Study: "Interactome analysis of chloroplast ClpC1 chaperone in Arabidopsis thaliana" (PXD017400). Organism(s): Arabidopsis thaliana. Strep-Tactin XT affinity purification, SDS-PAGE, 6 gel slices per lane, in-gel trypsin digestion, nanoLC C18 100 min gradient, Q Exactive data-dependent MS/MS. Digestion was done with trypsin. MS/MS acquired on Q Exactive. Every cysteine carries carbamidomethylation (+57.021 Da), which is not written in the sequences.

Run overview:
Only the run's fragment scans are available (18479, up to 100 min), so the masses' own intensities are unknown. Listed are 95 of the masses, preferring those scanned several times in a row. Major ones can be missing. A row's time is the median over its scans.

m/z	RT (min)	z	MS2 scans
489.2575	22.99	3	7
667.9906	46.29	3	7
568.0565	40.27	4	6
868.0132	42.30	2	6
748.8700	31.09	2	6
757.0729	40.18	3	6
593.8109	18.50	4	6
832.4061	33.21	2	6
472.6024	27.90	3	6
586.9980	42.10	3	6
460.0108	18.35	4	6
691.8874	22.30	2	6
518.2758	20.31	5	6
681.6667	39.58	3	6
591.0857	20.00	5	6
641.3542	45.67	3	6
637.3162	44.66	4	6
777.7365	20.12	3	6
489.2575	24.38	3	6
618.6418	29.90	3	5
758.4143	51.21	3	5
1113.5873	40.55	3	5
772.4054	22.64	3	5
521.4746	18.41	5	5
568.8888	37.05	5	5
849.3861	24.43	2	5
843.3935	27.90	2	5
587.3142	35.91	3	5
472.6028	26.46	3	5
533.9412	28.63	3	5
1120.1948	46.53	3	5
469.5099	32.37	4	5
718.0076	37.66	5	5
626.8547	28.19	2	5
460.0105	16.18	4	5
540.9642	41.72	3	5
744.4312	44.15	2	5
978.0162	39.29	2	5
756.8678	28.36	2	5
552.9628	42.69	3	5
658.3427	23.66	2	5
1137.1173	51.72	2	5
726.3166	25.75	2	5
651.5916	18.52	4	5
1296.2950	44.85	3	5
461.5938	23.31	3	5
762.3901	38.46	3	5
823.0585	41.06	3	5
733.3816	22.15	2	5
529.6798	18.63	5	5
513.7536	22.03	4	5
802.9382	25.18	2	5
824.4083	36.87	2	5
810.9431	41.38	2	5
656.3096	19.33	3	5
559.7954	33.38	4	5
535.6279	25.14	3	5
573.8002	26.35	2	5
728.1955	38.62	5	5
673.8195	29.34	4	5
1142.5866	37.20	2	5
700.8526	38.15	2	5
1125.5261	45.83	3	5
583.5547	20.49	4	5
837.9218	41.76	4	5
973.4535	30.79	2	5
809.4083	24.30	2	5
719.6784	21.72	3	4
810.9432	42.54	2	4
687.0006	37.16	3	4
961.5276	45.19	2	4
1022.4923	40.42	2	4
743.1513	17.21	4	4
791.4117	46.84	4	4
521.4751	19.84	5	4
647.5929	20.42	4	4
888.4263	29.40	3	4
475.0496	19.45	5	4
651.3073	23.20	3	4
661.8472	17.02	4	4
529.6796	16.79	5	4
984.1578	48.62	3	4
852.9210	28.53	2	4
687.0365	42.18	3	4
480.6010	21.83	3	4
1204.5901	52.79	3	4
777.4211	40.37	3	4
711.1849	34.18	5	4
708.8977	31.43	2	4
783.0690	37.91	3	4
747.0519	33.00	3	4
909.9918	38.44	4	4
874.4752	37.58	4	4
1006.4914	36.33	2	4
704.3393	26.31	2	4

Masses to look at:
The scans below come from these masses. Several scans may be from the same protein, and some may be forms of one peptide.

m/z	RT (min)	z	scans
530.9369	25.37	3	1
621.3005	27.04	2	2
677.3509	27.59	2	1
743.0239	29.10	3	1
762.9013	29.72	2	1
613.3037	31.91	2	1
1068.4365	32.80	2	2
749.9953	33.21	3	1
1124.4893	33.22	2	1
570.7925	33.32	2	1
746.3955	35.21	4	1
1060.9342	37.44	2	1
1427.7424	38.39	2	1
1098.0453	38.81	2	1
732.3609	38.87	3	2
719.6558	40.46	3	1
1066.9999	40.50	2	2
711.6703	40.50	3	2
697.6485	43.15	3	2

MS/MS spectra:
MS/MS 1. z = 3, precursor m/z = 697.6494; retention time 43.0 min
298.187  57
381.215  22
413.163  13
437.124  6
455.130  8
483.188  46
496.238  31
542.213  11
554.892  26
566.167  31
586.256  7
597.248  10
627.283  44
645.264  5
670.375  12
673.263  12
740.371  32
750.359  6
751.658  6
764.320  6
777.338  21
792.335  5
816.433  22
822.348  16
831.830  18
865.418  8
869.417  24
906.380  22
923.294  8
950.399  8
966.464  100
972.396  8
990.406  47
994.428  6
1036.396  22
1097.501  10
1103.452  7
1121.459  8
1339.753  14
Peak labels:
- 381.215: y3 +SFK
- 496.238: y4 +D
- 627.283: y5 +M
- 740.371: y6 +I
- 869.417: y7 +E
- 966.464: y8 +P
- 1097.501: y9 +M
- 831.830: y14^2
- 750.359: b7
- 994.428: b9 +DE
- 437.124: int. PAE[Cation:Al]D
- 566.167: int. PAE[Cation:Al]DE
- 586.256: int. PEIMD
Rank 1: TTILPAEDEMPEIMDSFK, carrying an aluminium ion in place of three protons (+23.958 Da) at an undetermined site, probability 90%

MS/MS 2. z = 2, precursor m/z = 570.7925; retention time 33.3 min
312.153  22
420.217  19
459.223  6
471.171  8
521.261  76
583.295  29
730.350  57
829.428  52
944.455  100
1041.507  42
Peak labels:
- 583.295: y4
- 730.350: y5 +F
- 829.428: y6 +V
- 944.455: y7 +D
- 1041.507: y8 +P
- 521.261: y8^2
- 312.153: b3 +VPD
- 459.223: int. PDVF
- 471.171: int. FYC
Rank 1: VPDVFYCLK, probability 99%

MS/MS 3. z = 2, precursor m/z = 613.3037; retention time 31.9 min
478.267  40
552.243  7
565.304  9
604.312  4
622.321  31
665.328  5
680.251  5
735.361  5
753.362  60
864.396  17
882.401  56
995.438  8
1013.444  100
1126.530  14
Peak labels:
- 478.267: y4
- 565.304: y5 +S
- 622.321: y6 +G
- 753.362: y7 +M
- 882.401: y8 +E
- 1013.444: y9 +M
- 1126.530: y10 +L
- 604.312: y6-H2O
- 864.396: y8-H2O
- 995.438: y9-H2O
Rank 1: VLMEMGSPFSK, probability 99%

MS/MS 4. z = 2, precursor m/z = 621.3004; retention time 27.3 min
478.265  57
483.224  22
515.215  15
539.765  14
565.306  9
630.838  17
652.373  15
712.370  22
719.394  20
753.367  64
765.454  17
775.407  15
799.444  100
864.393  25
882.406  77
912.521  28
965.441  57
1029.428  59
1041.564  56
Relative to scan 3, the neutral mass is about 15.99 Da heavier. The peaks in common include that scan's y4, y5, y7 and y8. Moved by the same mass: scan 3's y9 to 1029.428.
Peak labels:
- 478.265: y4
- 565.306: y5 +S
- 753.367: y7 +MG
- 882.406: y8 +E
- 1029.428: y9 +M[Oxidation]
- 515.215: y9^2
- 864.393: y8-H2O
- 965.441: y9-CH4SO
- 483.224: y9-CH4SO^2
Rank 1: VLM[Oxidation]EMGSPFSK, probability 99%

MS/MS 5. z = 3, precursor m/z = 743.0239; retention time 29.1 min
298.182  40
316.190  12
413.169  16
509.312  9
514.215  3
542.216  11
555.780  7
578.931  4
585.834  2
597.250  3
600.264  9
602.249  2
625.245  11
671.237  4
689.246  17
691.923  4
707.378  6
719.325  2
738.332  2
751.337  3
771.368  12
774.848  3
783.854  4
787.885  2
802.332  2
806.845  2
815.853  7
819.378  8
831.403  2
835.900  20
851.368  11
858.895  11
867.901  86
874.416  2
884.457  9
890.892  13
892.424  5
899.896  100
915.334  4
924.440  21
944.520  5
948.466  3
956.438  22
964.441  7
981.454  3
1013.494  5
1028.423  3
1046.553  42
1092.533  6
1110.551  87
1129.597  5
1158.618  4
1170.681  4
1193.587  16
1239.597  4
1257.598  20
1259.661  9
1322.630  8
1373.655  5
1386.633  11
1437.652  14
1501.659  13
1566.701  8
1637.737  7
Peak labels:
- 509.312: y4
- 771.368: y6 +M[Oxidation]D
- 884.457: y7 +I
- 1013.494: y8 +E
- 1110.551: y9 +P
- 555.780: y9^2
- 1257.598: y10 +M[Oxidation]
- 1386.633: y11 +E
- 1501.659: y12 +D
- 751.337: y12^2
- 815.853: y13^2 +E
- 851.368: y14^2 +A
- 899.896: y15^2 +P
- 956.438: y16^2 +L
- 316.190: b3 +TTI
- 707.378: y6-CH4SO
- 1046.553: y9-CH4SO
- 1092.533: y9-H2O
- 1193.587: y10-CH4SO
- 1239.597: y10-H2O
- 1322.630: y11-CH4SO
- 1437.652: y12-CH4SO
- 1566.701: y13-CH4SO
- 783.854: y13-CH4SO^2
- 806.845: y13-H2O^2
- 1637.737: y14-CH4SO
- 819.378: y14-CH4SO^2
- 867.901: y15-CH4SO^2
- 890.892: y15-H2O^2
- 924.440: y16-CH4SO^2
- 298.182: b3-H2O
- 413.169: int. PAED
- 602.249: int. PEIM[Oxidation]D
- 689.246: int. PAEDEM[Oxidation]
Rank 1: TTILPAEDEM[Oxidation]PEIM[Oxidation]DSFKK, probability 99%

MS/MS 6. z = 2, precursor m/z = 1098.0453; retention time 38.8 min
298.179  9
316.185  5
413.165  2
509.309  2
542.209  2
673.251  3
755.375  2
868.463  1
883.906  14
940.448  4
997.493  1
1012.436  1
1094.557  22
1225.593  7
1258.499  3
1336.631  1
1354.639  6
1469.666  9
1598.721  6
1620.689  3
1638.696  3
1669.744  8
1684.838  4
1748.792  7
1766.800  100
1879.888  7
Against scan 5, this peptide measures about 31.97 Da lighter. Recurring here: that scan's b3 and y4. Shifted by that mass, divided by the ion's charge: scan 5's y11 to 1354.639, y12 to 1469.666, y15^2 to 883.906, y16^2 to 940.448.
Peak labels:
- 509.309: y4
- 755.375: y6 +MD
- 868.463: y7 +I
- 997.493: y8 +E
- 1094.557: y9 +P
- 1225.593: y10 +M
- 1354.639: y11 +E
- 1469.666: y12 +D
- 1598.721: y13 +E
- 1669.744: y14 +A
- 1766.800: y15 +P
- 883.906: y15^2
- 1879.888: y16 +L
- 940.448: y16^2
- 316.185: b3 +TTI
- 1336.631: y11-H2O
- 1748.792: y15-H2O
- 298.179: b3-H2O
- 413.165: int. PAED
- 542.209: int. PAEDE
- 673.251: int. PAEDEM
Rank 1: TTILPAEDEMPEIMDSFKK, probability 90%

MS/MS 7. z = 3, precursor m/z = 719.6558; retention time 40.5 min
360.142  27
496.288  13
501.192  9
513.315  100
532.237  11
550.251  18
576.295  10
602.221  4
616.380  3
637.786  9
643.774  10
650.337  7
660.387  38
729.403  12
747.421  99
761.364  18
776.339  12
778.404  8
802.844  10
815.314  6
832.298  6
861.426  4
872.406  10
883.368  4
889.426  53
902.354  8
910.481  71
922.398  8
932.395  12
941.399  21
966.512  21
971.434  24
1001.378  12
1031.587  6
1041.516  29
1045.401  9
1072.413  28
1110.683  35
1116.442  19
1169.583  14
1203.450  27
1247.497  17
Peak labels:
- 513.315: y4
- 660.387: y5 +F
- 747.421: y6 +S
- 910.481: y7 +Y
- 1041.516: y8 +M
- 1169.583: y10 +GA
- 1045.401: b9
- 1116.442: b10 +A
- 1247.497: b11 +M
- 496.288: y4-NH3
- 729.403: y6-H2O
- 576.295: y10-H2O^2
Rank 1: NVVCNFTEGAMYSFPQIR and an aluminium ion in place of three protons (+23.958 Da), position not fixed by the fragments, probability 40%

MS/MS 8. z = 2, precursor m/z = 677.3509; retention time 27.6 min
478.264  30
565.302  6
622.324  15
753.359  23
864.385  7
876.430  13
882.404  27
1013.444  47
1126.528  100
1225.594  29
Compared with scan 3, the neutral mass is about 128.09 Da heavier. The peaks in common include scan 3's y4, y5, y6, y7, y8, y9 and y10.
Peak labels:
- 478.264: y4
- 565.302: y5 +S
- 622.324: y6 +G
- 753.359: y7 +M
- 882.404: y8 +E
- 1013.444: y9 +M
- 1126.528: y10 +L
- 1225.594: y11 +V
- 876.430: b8
- 864.385: y8-H2O
Rank 1: KVLMEMGSPFSK, probability 99%

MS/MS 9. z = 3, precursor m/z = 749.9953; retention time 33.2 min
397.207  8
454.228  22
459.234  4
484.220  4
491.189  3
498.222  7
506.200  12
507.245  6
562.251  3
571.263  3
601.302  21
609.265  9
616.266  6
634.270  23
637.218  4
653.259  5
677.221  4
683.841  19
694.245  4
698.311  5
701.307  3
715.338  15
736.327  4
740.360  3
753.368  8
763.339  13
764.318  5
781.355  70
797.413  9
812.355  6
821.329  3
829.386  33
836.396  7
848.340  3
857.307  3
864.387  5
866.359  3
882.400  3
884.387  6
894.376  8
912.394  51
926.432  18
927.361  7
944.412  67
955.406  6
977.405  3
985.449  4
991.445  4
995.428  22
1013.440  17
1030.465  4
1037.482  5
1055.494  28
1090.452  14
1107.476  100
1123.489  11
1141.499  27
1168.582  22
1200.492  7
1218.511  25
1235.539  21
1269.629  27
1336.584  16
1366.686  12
Peak labels:
- 397.207: y3 +YSK
- 454.228: y4 +G
- 601.302: y5 +F
- 715.338: y6 +N
- 829.386: y7 +N
- 944.412: y8 +D
- 1107.476: y9 +Y
- 1235.539: y10 +Q
- 1336.584: y11 +T
- 781.355: b6
- 912.394: b7 +M
- 1013.440: b8 +T
- 1141.499: b9 +Q
- 698.311: y6-NH3
- 812.355: y7-NH3
- 1090.452: y9-NH3
- 1218.511: y10-NH3
- 609.265: y10-H2O^2
- 616.266: b5-H2O
- 763.339: b6-H2O
- 764.318: b6-NH3
- 894.376: b7-H2O
- 995.428: b8-H2O
- 498.222: b8-H2O^2
- 1123.489: b9-H2O
- 562.251: b9-H2O^2
- 985.449: a8
- 491.189: int. DNNF
Rank 1: KFNDEFMTQYDNNFGYSK, probability 99%

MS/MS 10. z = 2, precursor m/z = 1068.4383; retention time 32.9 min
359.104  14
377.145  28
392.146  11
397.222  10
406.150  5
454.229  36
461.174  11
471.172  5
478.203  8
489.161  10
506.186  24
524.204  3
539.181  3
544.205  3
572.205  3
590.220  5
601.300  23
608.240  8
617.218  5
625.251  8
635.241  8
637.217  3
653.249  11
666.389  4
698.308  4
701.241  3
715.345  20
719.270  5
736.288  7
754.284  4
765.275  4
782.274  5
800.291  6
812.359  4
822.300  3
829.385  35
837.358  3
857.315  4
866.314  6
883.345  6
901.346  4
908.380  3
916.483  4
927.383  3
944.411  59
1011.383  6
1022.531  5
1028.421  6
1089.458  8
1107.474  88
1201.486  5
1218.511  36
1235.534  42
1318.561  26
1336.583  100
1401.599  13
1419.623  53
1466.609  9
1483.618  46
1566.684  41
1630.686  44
Relative to scan 9, the neutral mass is about 112.10 Da lighter. The peaks in common include that scan's y4, y5, y6, y7, y8, y9, y10 and y11. Shifted by that mass: that scan's b7 to 800.291 (b6 here), b8 to 901.346 (b7 here).
Peak labels:
- 454.229: y4
- 601.300: y5 +F
- 715.345: y6 +N
- 829.385: y7 +N
- 944.411: y8 +D
- 1107.474: y9 +Y
- 1235.534: y10 +Q
- 1336.583: y11 +T
- 1483.618: y12 +M[Oxidation]
- 1630.686: y13 +F
- 377.145: b3 +FND
- 506.186: b4 +E
- 800.291: b6 +FM[Oxidation]
- 901.346: b7 +T
- 698.308: y6-NH3
- 812.359: y7-NH3
- 927.383: y8-NH3
- 1089.458: y9-H2O
- 1218.511: y10-NH3
- 1318.561: y11-H2O
- 1419.623: y12-CH4SO
- 1566.684: y13-CH4SO
- 489.161: b4-NH3
- 635.241: b5-H2O
- 782.274: b6-H2O
- 1011.383: b8-H2O
- 392.146: int. DEF
- 539.181: int. DEFM[Oxidation]
Rank 1: FNDEFM[Oxidation]TQYDNNFGYSK, probability 99%

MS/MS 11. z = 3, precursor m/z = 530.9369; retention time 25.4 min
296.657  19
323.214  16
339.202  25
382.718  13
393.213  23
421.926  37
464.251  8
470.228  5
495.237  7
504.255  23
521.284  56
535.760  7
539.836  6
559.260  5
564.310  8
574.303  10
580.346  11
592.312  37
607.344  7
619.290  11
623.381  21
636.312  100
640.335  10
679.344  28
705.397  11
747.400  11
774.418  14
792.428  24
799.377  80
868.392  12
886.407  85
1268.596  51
Peak labels:
- 521.284: y4
- 636.312: y5 +D
- 799.377: y6 +Y
- 886.407: y7 +S
- 1268.596: y11
- 592.312: b6
- 296.657: b6^2
- 705.397: b7 +I
- 792.428: b8 +S
- 535.760: b10^2 +YD
- 504.255: y4-NH3
- 619.290: y5-NH3
- 868.392: y7-H2O
- 574.303: b6-H2O
- 774.418: b8-H2O
- 470.228: int. PGDIS
Rank 1: PPKPGDISYDQFAR, probability 90%

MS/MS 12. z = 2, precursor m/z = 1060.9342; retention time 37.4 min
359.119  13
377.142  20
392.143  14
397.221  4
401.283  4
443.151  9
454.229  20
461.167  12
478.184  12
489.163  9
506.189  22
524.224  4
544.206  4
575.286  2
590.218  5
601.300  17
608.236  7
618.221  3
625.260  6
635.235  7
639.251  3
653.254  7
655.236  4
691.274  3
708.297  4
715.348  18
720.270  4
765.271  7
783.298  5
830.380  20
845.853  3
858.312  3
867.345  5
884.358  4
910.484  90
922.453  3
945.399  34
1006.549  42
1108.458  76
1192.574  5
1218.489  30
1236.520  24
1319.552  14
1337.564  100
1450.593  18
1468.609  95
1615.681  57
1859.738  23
Relative to scan 10, the neutral mass is about 15.01 Da lighter. Recurring here: scan 10's b3, b4, y4, y5 and y6. Moved by the same mass: scan 10's y12 to 1468.609, y13 to 1615.681.
Peak labels:
- 454.229: y4
- 601.300: y5 +F
- 715.348: y6 +N
- 830.380: y7 +N[Deamidated]
- 945.399: y8 +D
- 1108.458: y9 +Y
- 1236.520: y10 +Q
- 1337.564: y11 +T
- 1468.609: y12 +M
- 1615.681: y13 +F
- 1859.738: y15 +DE
- 377.142: b3 +FND
- 506.189: b4 +E
- 653.254: b5 +F
- 1218.489: y10-H2O
- 1319.552: y11-H2O
- 1450.593: y12-H2O
- 489.163: b4-NH3
- 867.345: b7-H2O
- 625.260: a5
- 359.119: int. NDE
- 392.143: int. DEF
Rank 1: FNDEFMTQYDN[Deamidated]NFGYSK, probability 90% or FNDEFMTQYDNN[Deamidated]FGYSK, probability 5%
Too few site-determining ions to place the modification firmly.

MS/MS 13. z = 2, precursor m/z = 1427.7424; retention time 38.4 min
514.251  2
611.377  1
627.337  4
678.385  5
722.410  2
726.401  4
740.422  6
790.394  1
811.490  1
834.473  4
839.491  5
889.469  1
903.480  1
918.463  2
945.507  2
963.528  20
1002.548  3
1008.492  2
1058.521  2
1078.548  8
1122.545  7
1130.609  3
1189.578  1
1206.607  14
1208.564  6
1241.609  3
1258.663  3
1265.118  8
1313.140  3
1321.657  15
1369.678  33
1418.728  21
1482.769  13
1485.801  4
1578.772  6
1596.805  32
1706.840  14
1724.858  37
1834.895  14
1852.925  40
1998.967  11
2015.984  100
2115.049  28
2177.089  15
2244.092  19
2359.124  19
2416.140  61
Peak labels:
- 678.385: y6
- 834.473: y7 +R
- 963.528: y8 +E
- 1078.548: y9 +D
- 1206.607: y10 +Q
- 1369.678: y11 +Y
- 1482.769: y12 +I
- 1596.805: y13 +N
- 1724.858: y14 +Q
- 1852.925: y15 +Q
- 2015.984: y16 +Y
- 1008.492: y16^2
- 2115.049: y17 +V
- 2244.092: y18 +E
- 1122.545: y18^2
- 2359.124: y19 +D
- 2416.140: y20 +G
- 1208.564: y20^2
- 1265.118: y21^2 +L
- 1321.657: y22^2 +L
- 611.377: b6
- 740.422: b7 +E
- 839.491: b8 +V
- 1002.548: b9 +Y
- 1130.609: b10 +Q
- 1258.663: b11 +Q
- 1485.801: b13 +NI
- 2177.089: b18
- 945.507: y8-H2O
- 1189.578: y10-NH3
- 1578.772: y13-H2O
- 790.394: y13-NH3^2
- 1706.840: y14-H2O
- 1834.895: y15-H2O
- 918.463: y15-NH3^2
- 1998.967: y16-NH3
- 1313.140: y22-NH3^2
- 722.410: b7-H2O
- 811.490: a8
- 1418.728: precursor-H2O^2
Rank 1: LVLLGDEVYQQNIYQDERPFISSK, probability 99%

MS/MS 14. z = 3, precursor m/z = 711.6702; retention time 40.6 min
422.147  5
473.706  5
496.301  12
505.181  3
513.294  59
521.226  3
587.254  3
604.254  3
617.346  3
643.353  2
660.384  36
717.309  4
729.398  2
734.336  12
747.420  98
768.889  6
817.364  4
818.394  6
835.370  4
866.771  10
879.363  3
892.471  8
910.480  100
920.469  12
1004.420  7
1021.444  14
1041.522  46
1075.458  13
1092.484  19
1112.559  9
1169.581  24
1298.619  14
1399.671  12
Peak labels:
- 660.384: y5
- 747.420: y6 +S
- 910.480: y7 +Y
- 1041.522: y8 +M
- 1112.559: y9 +A
- 1169.581: y10 +G
- 1298.619: y11 +E
- 1399.671: y12 +T
- 734.336: b6
- 1021.444: b9 +TEG
- 1092.484: b10 +A
- 643.353: y5-NH3
- 892.471: y7-H2O
- 717.309: b6-NH3
- 817.364: b7-H2O
- 1004.420: b9-NH3
- 1075.458: b10-NH3
- 422.147: int. CNF
Rank 1: NVVCNFTEGAMYSFPQIR, probability 99%

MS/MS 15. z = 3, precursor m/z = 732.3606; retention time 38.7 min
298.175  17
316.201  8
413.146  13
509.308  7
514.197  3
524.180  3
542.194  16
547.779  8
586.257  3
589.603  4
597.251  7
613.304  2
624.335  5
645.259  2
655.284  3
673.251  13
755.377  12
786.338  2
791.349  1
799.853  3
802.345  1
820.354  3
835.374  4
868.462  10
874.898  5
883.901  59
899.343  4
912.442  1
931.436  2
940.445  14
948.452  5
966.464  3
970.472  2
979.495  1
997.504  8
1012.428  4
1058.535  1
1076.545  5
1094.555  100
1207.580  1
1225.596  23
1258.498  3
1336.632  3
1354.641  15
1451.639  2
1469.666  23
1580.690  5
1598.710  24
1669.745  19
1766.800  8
Same neutral mass as scan 6, at another charge and at about the same time. The peaks in common include that scan's y10, y11, y12, y13, y14, y15, y15^2 and y16^2.
Peak labels:
- 509.308: y4
- 624.335: y5 +D
- 755.377: y6 +M
- 868.462: y7 +I
- 997.504: y8 +E
- 1094.555: y9 +P
- 547.779: y9^2
- 1225.596: y10 +M
- 613.304: y10^2
- 1354.641: y11 +E
- 1469.666: y12 +D
- 1598.710: y13 +E
- 799.853: y13^2
- 1669.745: y14 +A
- 835.374: y14^2
- 1766.800: y15 +P
- 883.901: y15^2
- 940.445: y16^2 +L
- 970.472: b9
- 979.495: y8-H2O
- 1076.545: y9-H2O
- 1207.580: y10-H2O
- 1336.632: y11-H2O
- 1580.690: y13-H2O
- 791.349: y13-NH3^2
- 874.898: y15-H2O^2
- 931.436: y16-H2O^2
- 298.175: b3-H2O
- 586.257: int. PEIMD
- 673.251: int. PAEDEM
Rank 1: TTILPAEDEMPEIMDSFKK, probability 99%

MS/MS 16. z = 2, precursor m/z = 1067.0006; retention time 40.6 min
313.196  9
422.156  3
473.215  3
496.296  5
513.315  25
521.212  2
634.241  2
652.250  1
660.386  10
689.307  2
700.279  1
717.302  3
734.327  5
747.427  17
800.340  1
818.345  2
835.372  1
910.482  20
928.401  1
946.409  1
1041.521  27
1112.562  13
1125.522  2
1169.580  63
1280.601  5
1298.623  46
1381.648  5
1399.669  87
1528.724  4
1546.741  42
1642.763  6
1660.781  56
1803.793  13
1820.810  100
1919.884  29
Same neutral mass as scan 14, at another charge and at about the same time. Shared peaks include scan 14's b6, y5, y7, y8, y9, y10, y11 and y12.
Peak labels:
- 513.315: y4
- 660.386: y5 +F
- 910.482: y7 +YS
- 1041.521: y8 +M
- 1112.562: y9 +A
- 1169.580: y10 +G
- 1298.623: y11 +E
- 1399.669: y12 +T
- 1546.741: y13 +F
- 1660.781: y14 +N
- 1820.810: y15 +C
- 1919.884: y16 +V
- 473.215: b4
- 734.327: b6 +NF
- 835.372: b7 +T
- 1280.601: y11-H2O
- 1381.648: y12-H2O
- 1528.724: y13-H2O
- 1642.763: y14-H2O
- 1803.793: y15-NH3
- 717.302: b6-NH3
- 818.345: b7-NH3
- 946.409: b8-H2O
Rank 1: NVVCNFTEGAMYSFPQIR, probability 99%

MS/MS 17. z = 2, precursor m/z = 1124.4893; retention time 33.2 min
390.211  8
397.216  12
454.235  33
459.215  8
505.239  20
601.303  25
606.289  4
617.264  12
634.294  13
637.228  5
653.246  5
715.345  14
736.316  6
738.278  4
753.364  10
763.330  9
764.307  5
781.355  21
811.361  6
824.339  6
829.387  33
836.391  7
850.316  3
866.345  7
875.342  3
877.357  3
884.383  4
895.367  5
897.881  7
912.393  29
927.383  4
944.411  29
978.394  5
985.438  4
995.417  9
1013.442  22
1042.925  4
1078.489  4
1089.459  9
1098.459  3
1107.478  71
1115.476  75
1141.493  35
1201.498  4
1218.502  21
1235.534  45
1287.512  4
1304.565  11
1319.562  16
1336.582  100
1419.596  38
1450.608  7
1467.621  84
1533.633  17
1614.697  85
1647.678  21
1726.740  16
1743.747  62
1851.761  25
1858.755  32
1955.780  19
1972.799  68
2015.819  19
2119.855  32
Same neutral mass as scan 9, in a different charge state and at about the same time. Shared peaks include scan 9's y4, y5, y6, y7, y8, y9, y10 and y11.
Peak labels:
- 397.216: y3 +YSK
- 454.235: y4 +G
- 601.303: y5 +F
- 715.345: y6 +N
- 829.387: y7 +N
- 944.411: y8 +D
- 1107.478: y9 +Y
- 1235.534: y10 +Q
- 1336.582: y11 +T
- 1467.621: y12 +M
- 1614.697: y13 +F
- 1743.747: y14 +E
- 1858.755: y15 +D
- 1972.799: y16 +N
- 2119.855: y17 +F
- 390.211: b3 +KFN
- 505.239: b4 +D
- 634.294: b5 +E
- 781.355: b6 +F
- 912.393: b7 +M
- 1013.442: b8 +T
- 1141.493: b9 +Q
- 1304.565: b10 +Y
- 1419.596: b11 +D
- 1533.633: b12 +N
- 1647.678: b13 +N
- 824.339: b13^2
- 897.881: b14^2 +F
- 1851.761: b15 +G
- 811.361: y7-H2O
- 927.383: y8-NH3
- 1089.459: y9-H2O
- 1218.502: y10-NH3
- 1319.562: y11-NH3
- 1450.608: y12-NH3
- 1955.780: y16-NH3
- 978.394: y16-NH3^2
- 617.264: b5-NH3
- 763.330: b6-H2O
- 895.367: b7-NH3
- 995.417: b8-H2O
- 1287.512: b10-NH3
- 1042.925: b17-NH3^2
- 606.289: a5
- 1115.476: precursor-H2O^2
Rank 1: KFNDEFMTQYDNNFGYSK, probability 99%

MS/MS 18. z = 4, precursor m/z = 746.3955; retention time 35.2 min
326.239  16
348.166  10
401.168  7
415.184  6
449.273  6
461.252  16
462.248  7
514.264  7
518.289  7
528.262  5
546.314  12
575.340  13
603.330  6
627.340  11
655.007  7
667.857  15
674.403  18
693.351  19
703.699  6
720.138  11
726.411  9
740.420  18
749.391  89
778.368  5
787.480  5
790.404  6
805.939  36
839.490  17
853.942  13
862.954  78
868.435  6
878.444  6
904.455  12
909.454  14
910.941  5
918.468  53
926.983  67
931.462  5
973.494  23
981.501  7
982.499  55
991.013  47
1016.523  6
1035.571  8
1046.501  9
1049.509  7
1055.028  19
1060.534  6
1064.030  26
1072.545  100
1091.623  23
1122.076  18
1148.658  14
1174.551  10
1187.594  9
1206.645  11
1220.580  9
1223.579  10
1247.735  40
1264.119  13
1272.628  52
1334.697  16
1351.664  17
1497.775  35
Compared with scan 13, the neutral mass is about 128.08 Da heavier. Recurring here: that scan's b7 and b8. Moved by the same mass, divided by the ion's charge: scan 13's y8 to 1091.623 (y9 here), y9 to 1206.645 (y10 here), y10 to 1334.697 (y11 here), y11 to 1497.775 (y12 here), y16^2 to 1072.545 (y17^2 here).
Peak labels:
- 449.273: y4
- 1091.623: y9
- 546.314: y9^2
- 1206.645: y10 +D
- 1334.697: y11 +Q
- 667.857: y11^2
- 1497.775: y12 +Y
- 749.391: y12^2
- 805.939: y13^2 +I
- 862.954: y14^2 +N
- 926.983: y15^2 +Q
- 991.013: y16^2 +Q
- 1072.545: y17^2 +Y
- 1122.076: y18^2 +V
- 1272.628: y21^2 +GDE
- 740.420: b7
- 839.490: b8 +V
- 853.942: y14-H2O^2
- 918.468: y15-NH3^2
- 982.499: y16-NH3^2
- 1064.030: y17-NH3^2
- 1264.119: y21-NH3^2
- 401.168: int. GDEV
- 415.184: int. LGDE
Rank 1: LVLLGDEVYQQNIYQDERPFISSKK, probability 99%

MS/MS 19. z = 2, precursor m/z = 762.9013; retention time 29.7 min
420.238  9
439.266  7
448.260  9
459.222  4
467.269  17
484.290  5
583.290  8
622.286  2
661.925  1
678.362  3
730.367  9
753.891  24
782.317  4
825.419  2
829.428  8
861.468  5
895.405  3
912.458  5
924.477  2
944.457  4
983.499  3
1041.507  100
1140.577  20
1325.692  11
Against scan 2, the neutral mass is about 384.22 Da heavier. The peaks in common include scan 2's y4, y6, y7 and y8.
Peak labels:
- 583.290: y4
- 829.428: y6 +VF
- 944.457: y7 +D
- 1041.507: y8 +P
- 1140.577: y9 +V
- 1325.692: y11 +GK
- 484.290: b5
- 678.362: b7-H2O
- 753.891: precursor-H2O^2
- 459.222: int. PDVF
- 622.286: int. PDVFY
- 782.317: int. PDVFYC
Rank 1: QAGKVPDVFYCLK, probability 99%

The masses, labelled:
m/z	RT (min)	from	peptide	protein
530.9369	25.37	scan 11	PPKPGDISYDQFAR	GGAT1
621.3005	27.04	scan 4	VLM[Oxidation]EMGSPFSK	GGAT1
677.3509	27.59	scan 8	KVLMEMGSPFSK	GGAT1
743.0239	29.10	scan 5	TTILPAEDEM[Oxidation]PEIM[Oxidation]DSFKK	GGAT1
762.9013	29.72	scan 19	QAGKVPDVFYCLK	GGAT1 (or a close relative)
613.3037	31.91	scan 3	VLMEMGSPFSK	GGAT1
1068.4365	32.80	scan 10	FNDEFM[Oxidation]TQYDNNFGYSK	GGAT1
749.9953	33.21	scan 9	KFNDEFMTQYDNNFGYSK	GGAT1
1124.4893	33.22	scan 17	KFNDEFMTQYDNNFGYSK	GGAT1
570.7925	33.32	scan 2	VPDVFYCLK	GGAT1 (or a close relative)
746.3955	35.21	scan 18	LVLLGDEVYQQNIYQDERPFISSKK	GGAT1 (or a close relative)
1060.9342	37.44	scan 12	FNDEFMTQYDN[Deamidated]NFGYSK (site uncertain)	GGAT1
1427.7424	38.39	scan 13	LVLLGDEVYQQNIYQDERPFISSK	GGAT1 (or a close relative)
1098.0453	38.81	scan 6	TTILPAEDEMPEIMDSFKK	GGAT1
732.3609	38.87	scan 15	TTILPAEDEMPEIMDSFKK	GGAT1
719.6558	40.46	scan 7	NVVCNFTEGAMYSFPQIR and an aluminium ion in place of three protons (+23.958 Da), position not fixed by the fragments (only a guess)	GGAT1, if the peptide is right
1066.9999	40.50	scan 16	NVVCNFTEGAMYSFPQIR	GGAT1
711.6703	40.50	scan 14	NVVCNFTEGAMYSFPQIR	GGAT1
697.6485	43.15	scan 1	TTILPAEDEMPEIMDSFK with an aluminium ion in place of three protons (+23.958 Da); the site is not settled	GGAT1

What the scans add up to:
- Scans 1, 2, 3, 4, 5, 6, 8, 9, 10, 11, 12, 13, 14, 15, 16, 17, 18 and 19: 12 peptides of Glutamate--glyoxylate aminotransferase 1 (GGAT1, Q9LR30). These scans cover residues 244-279, 341-354, 379-396, 407-419 and 445-480 of its 481 residues. 4 of the peptides could also come from a close relative. Scan 7 may belong here too.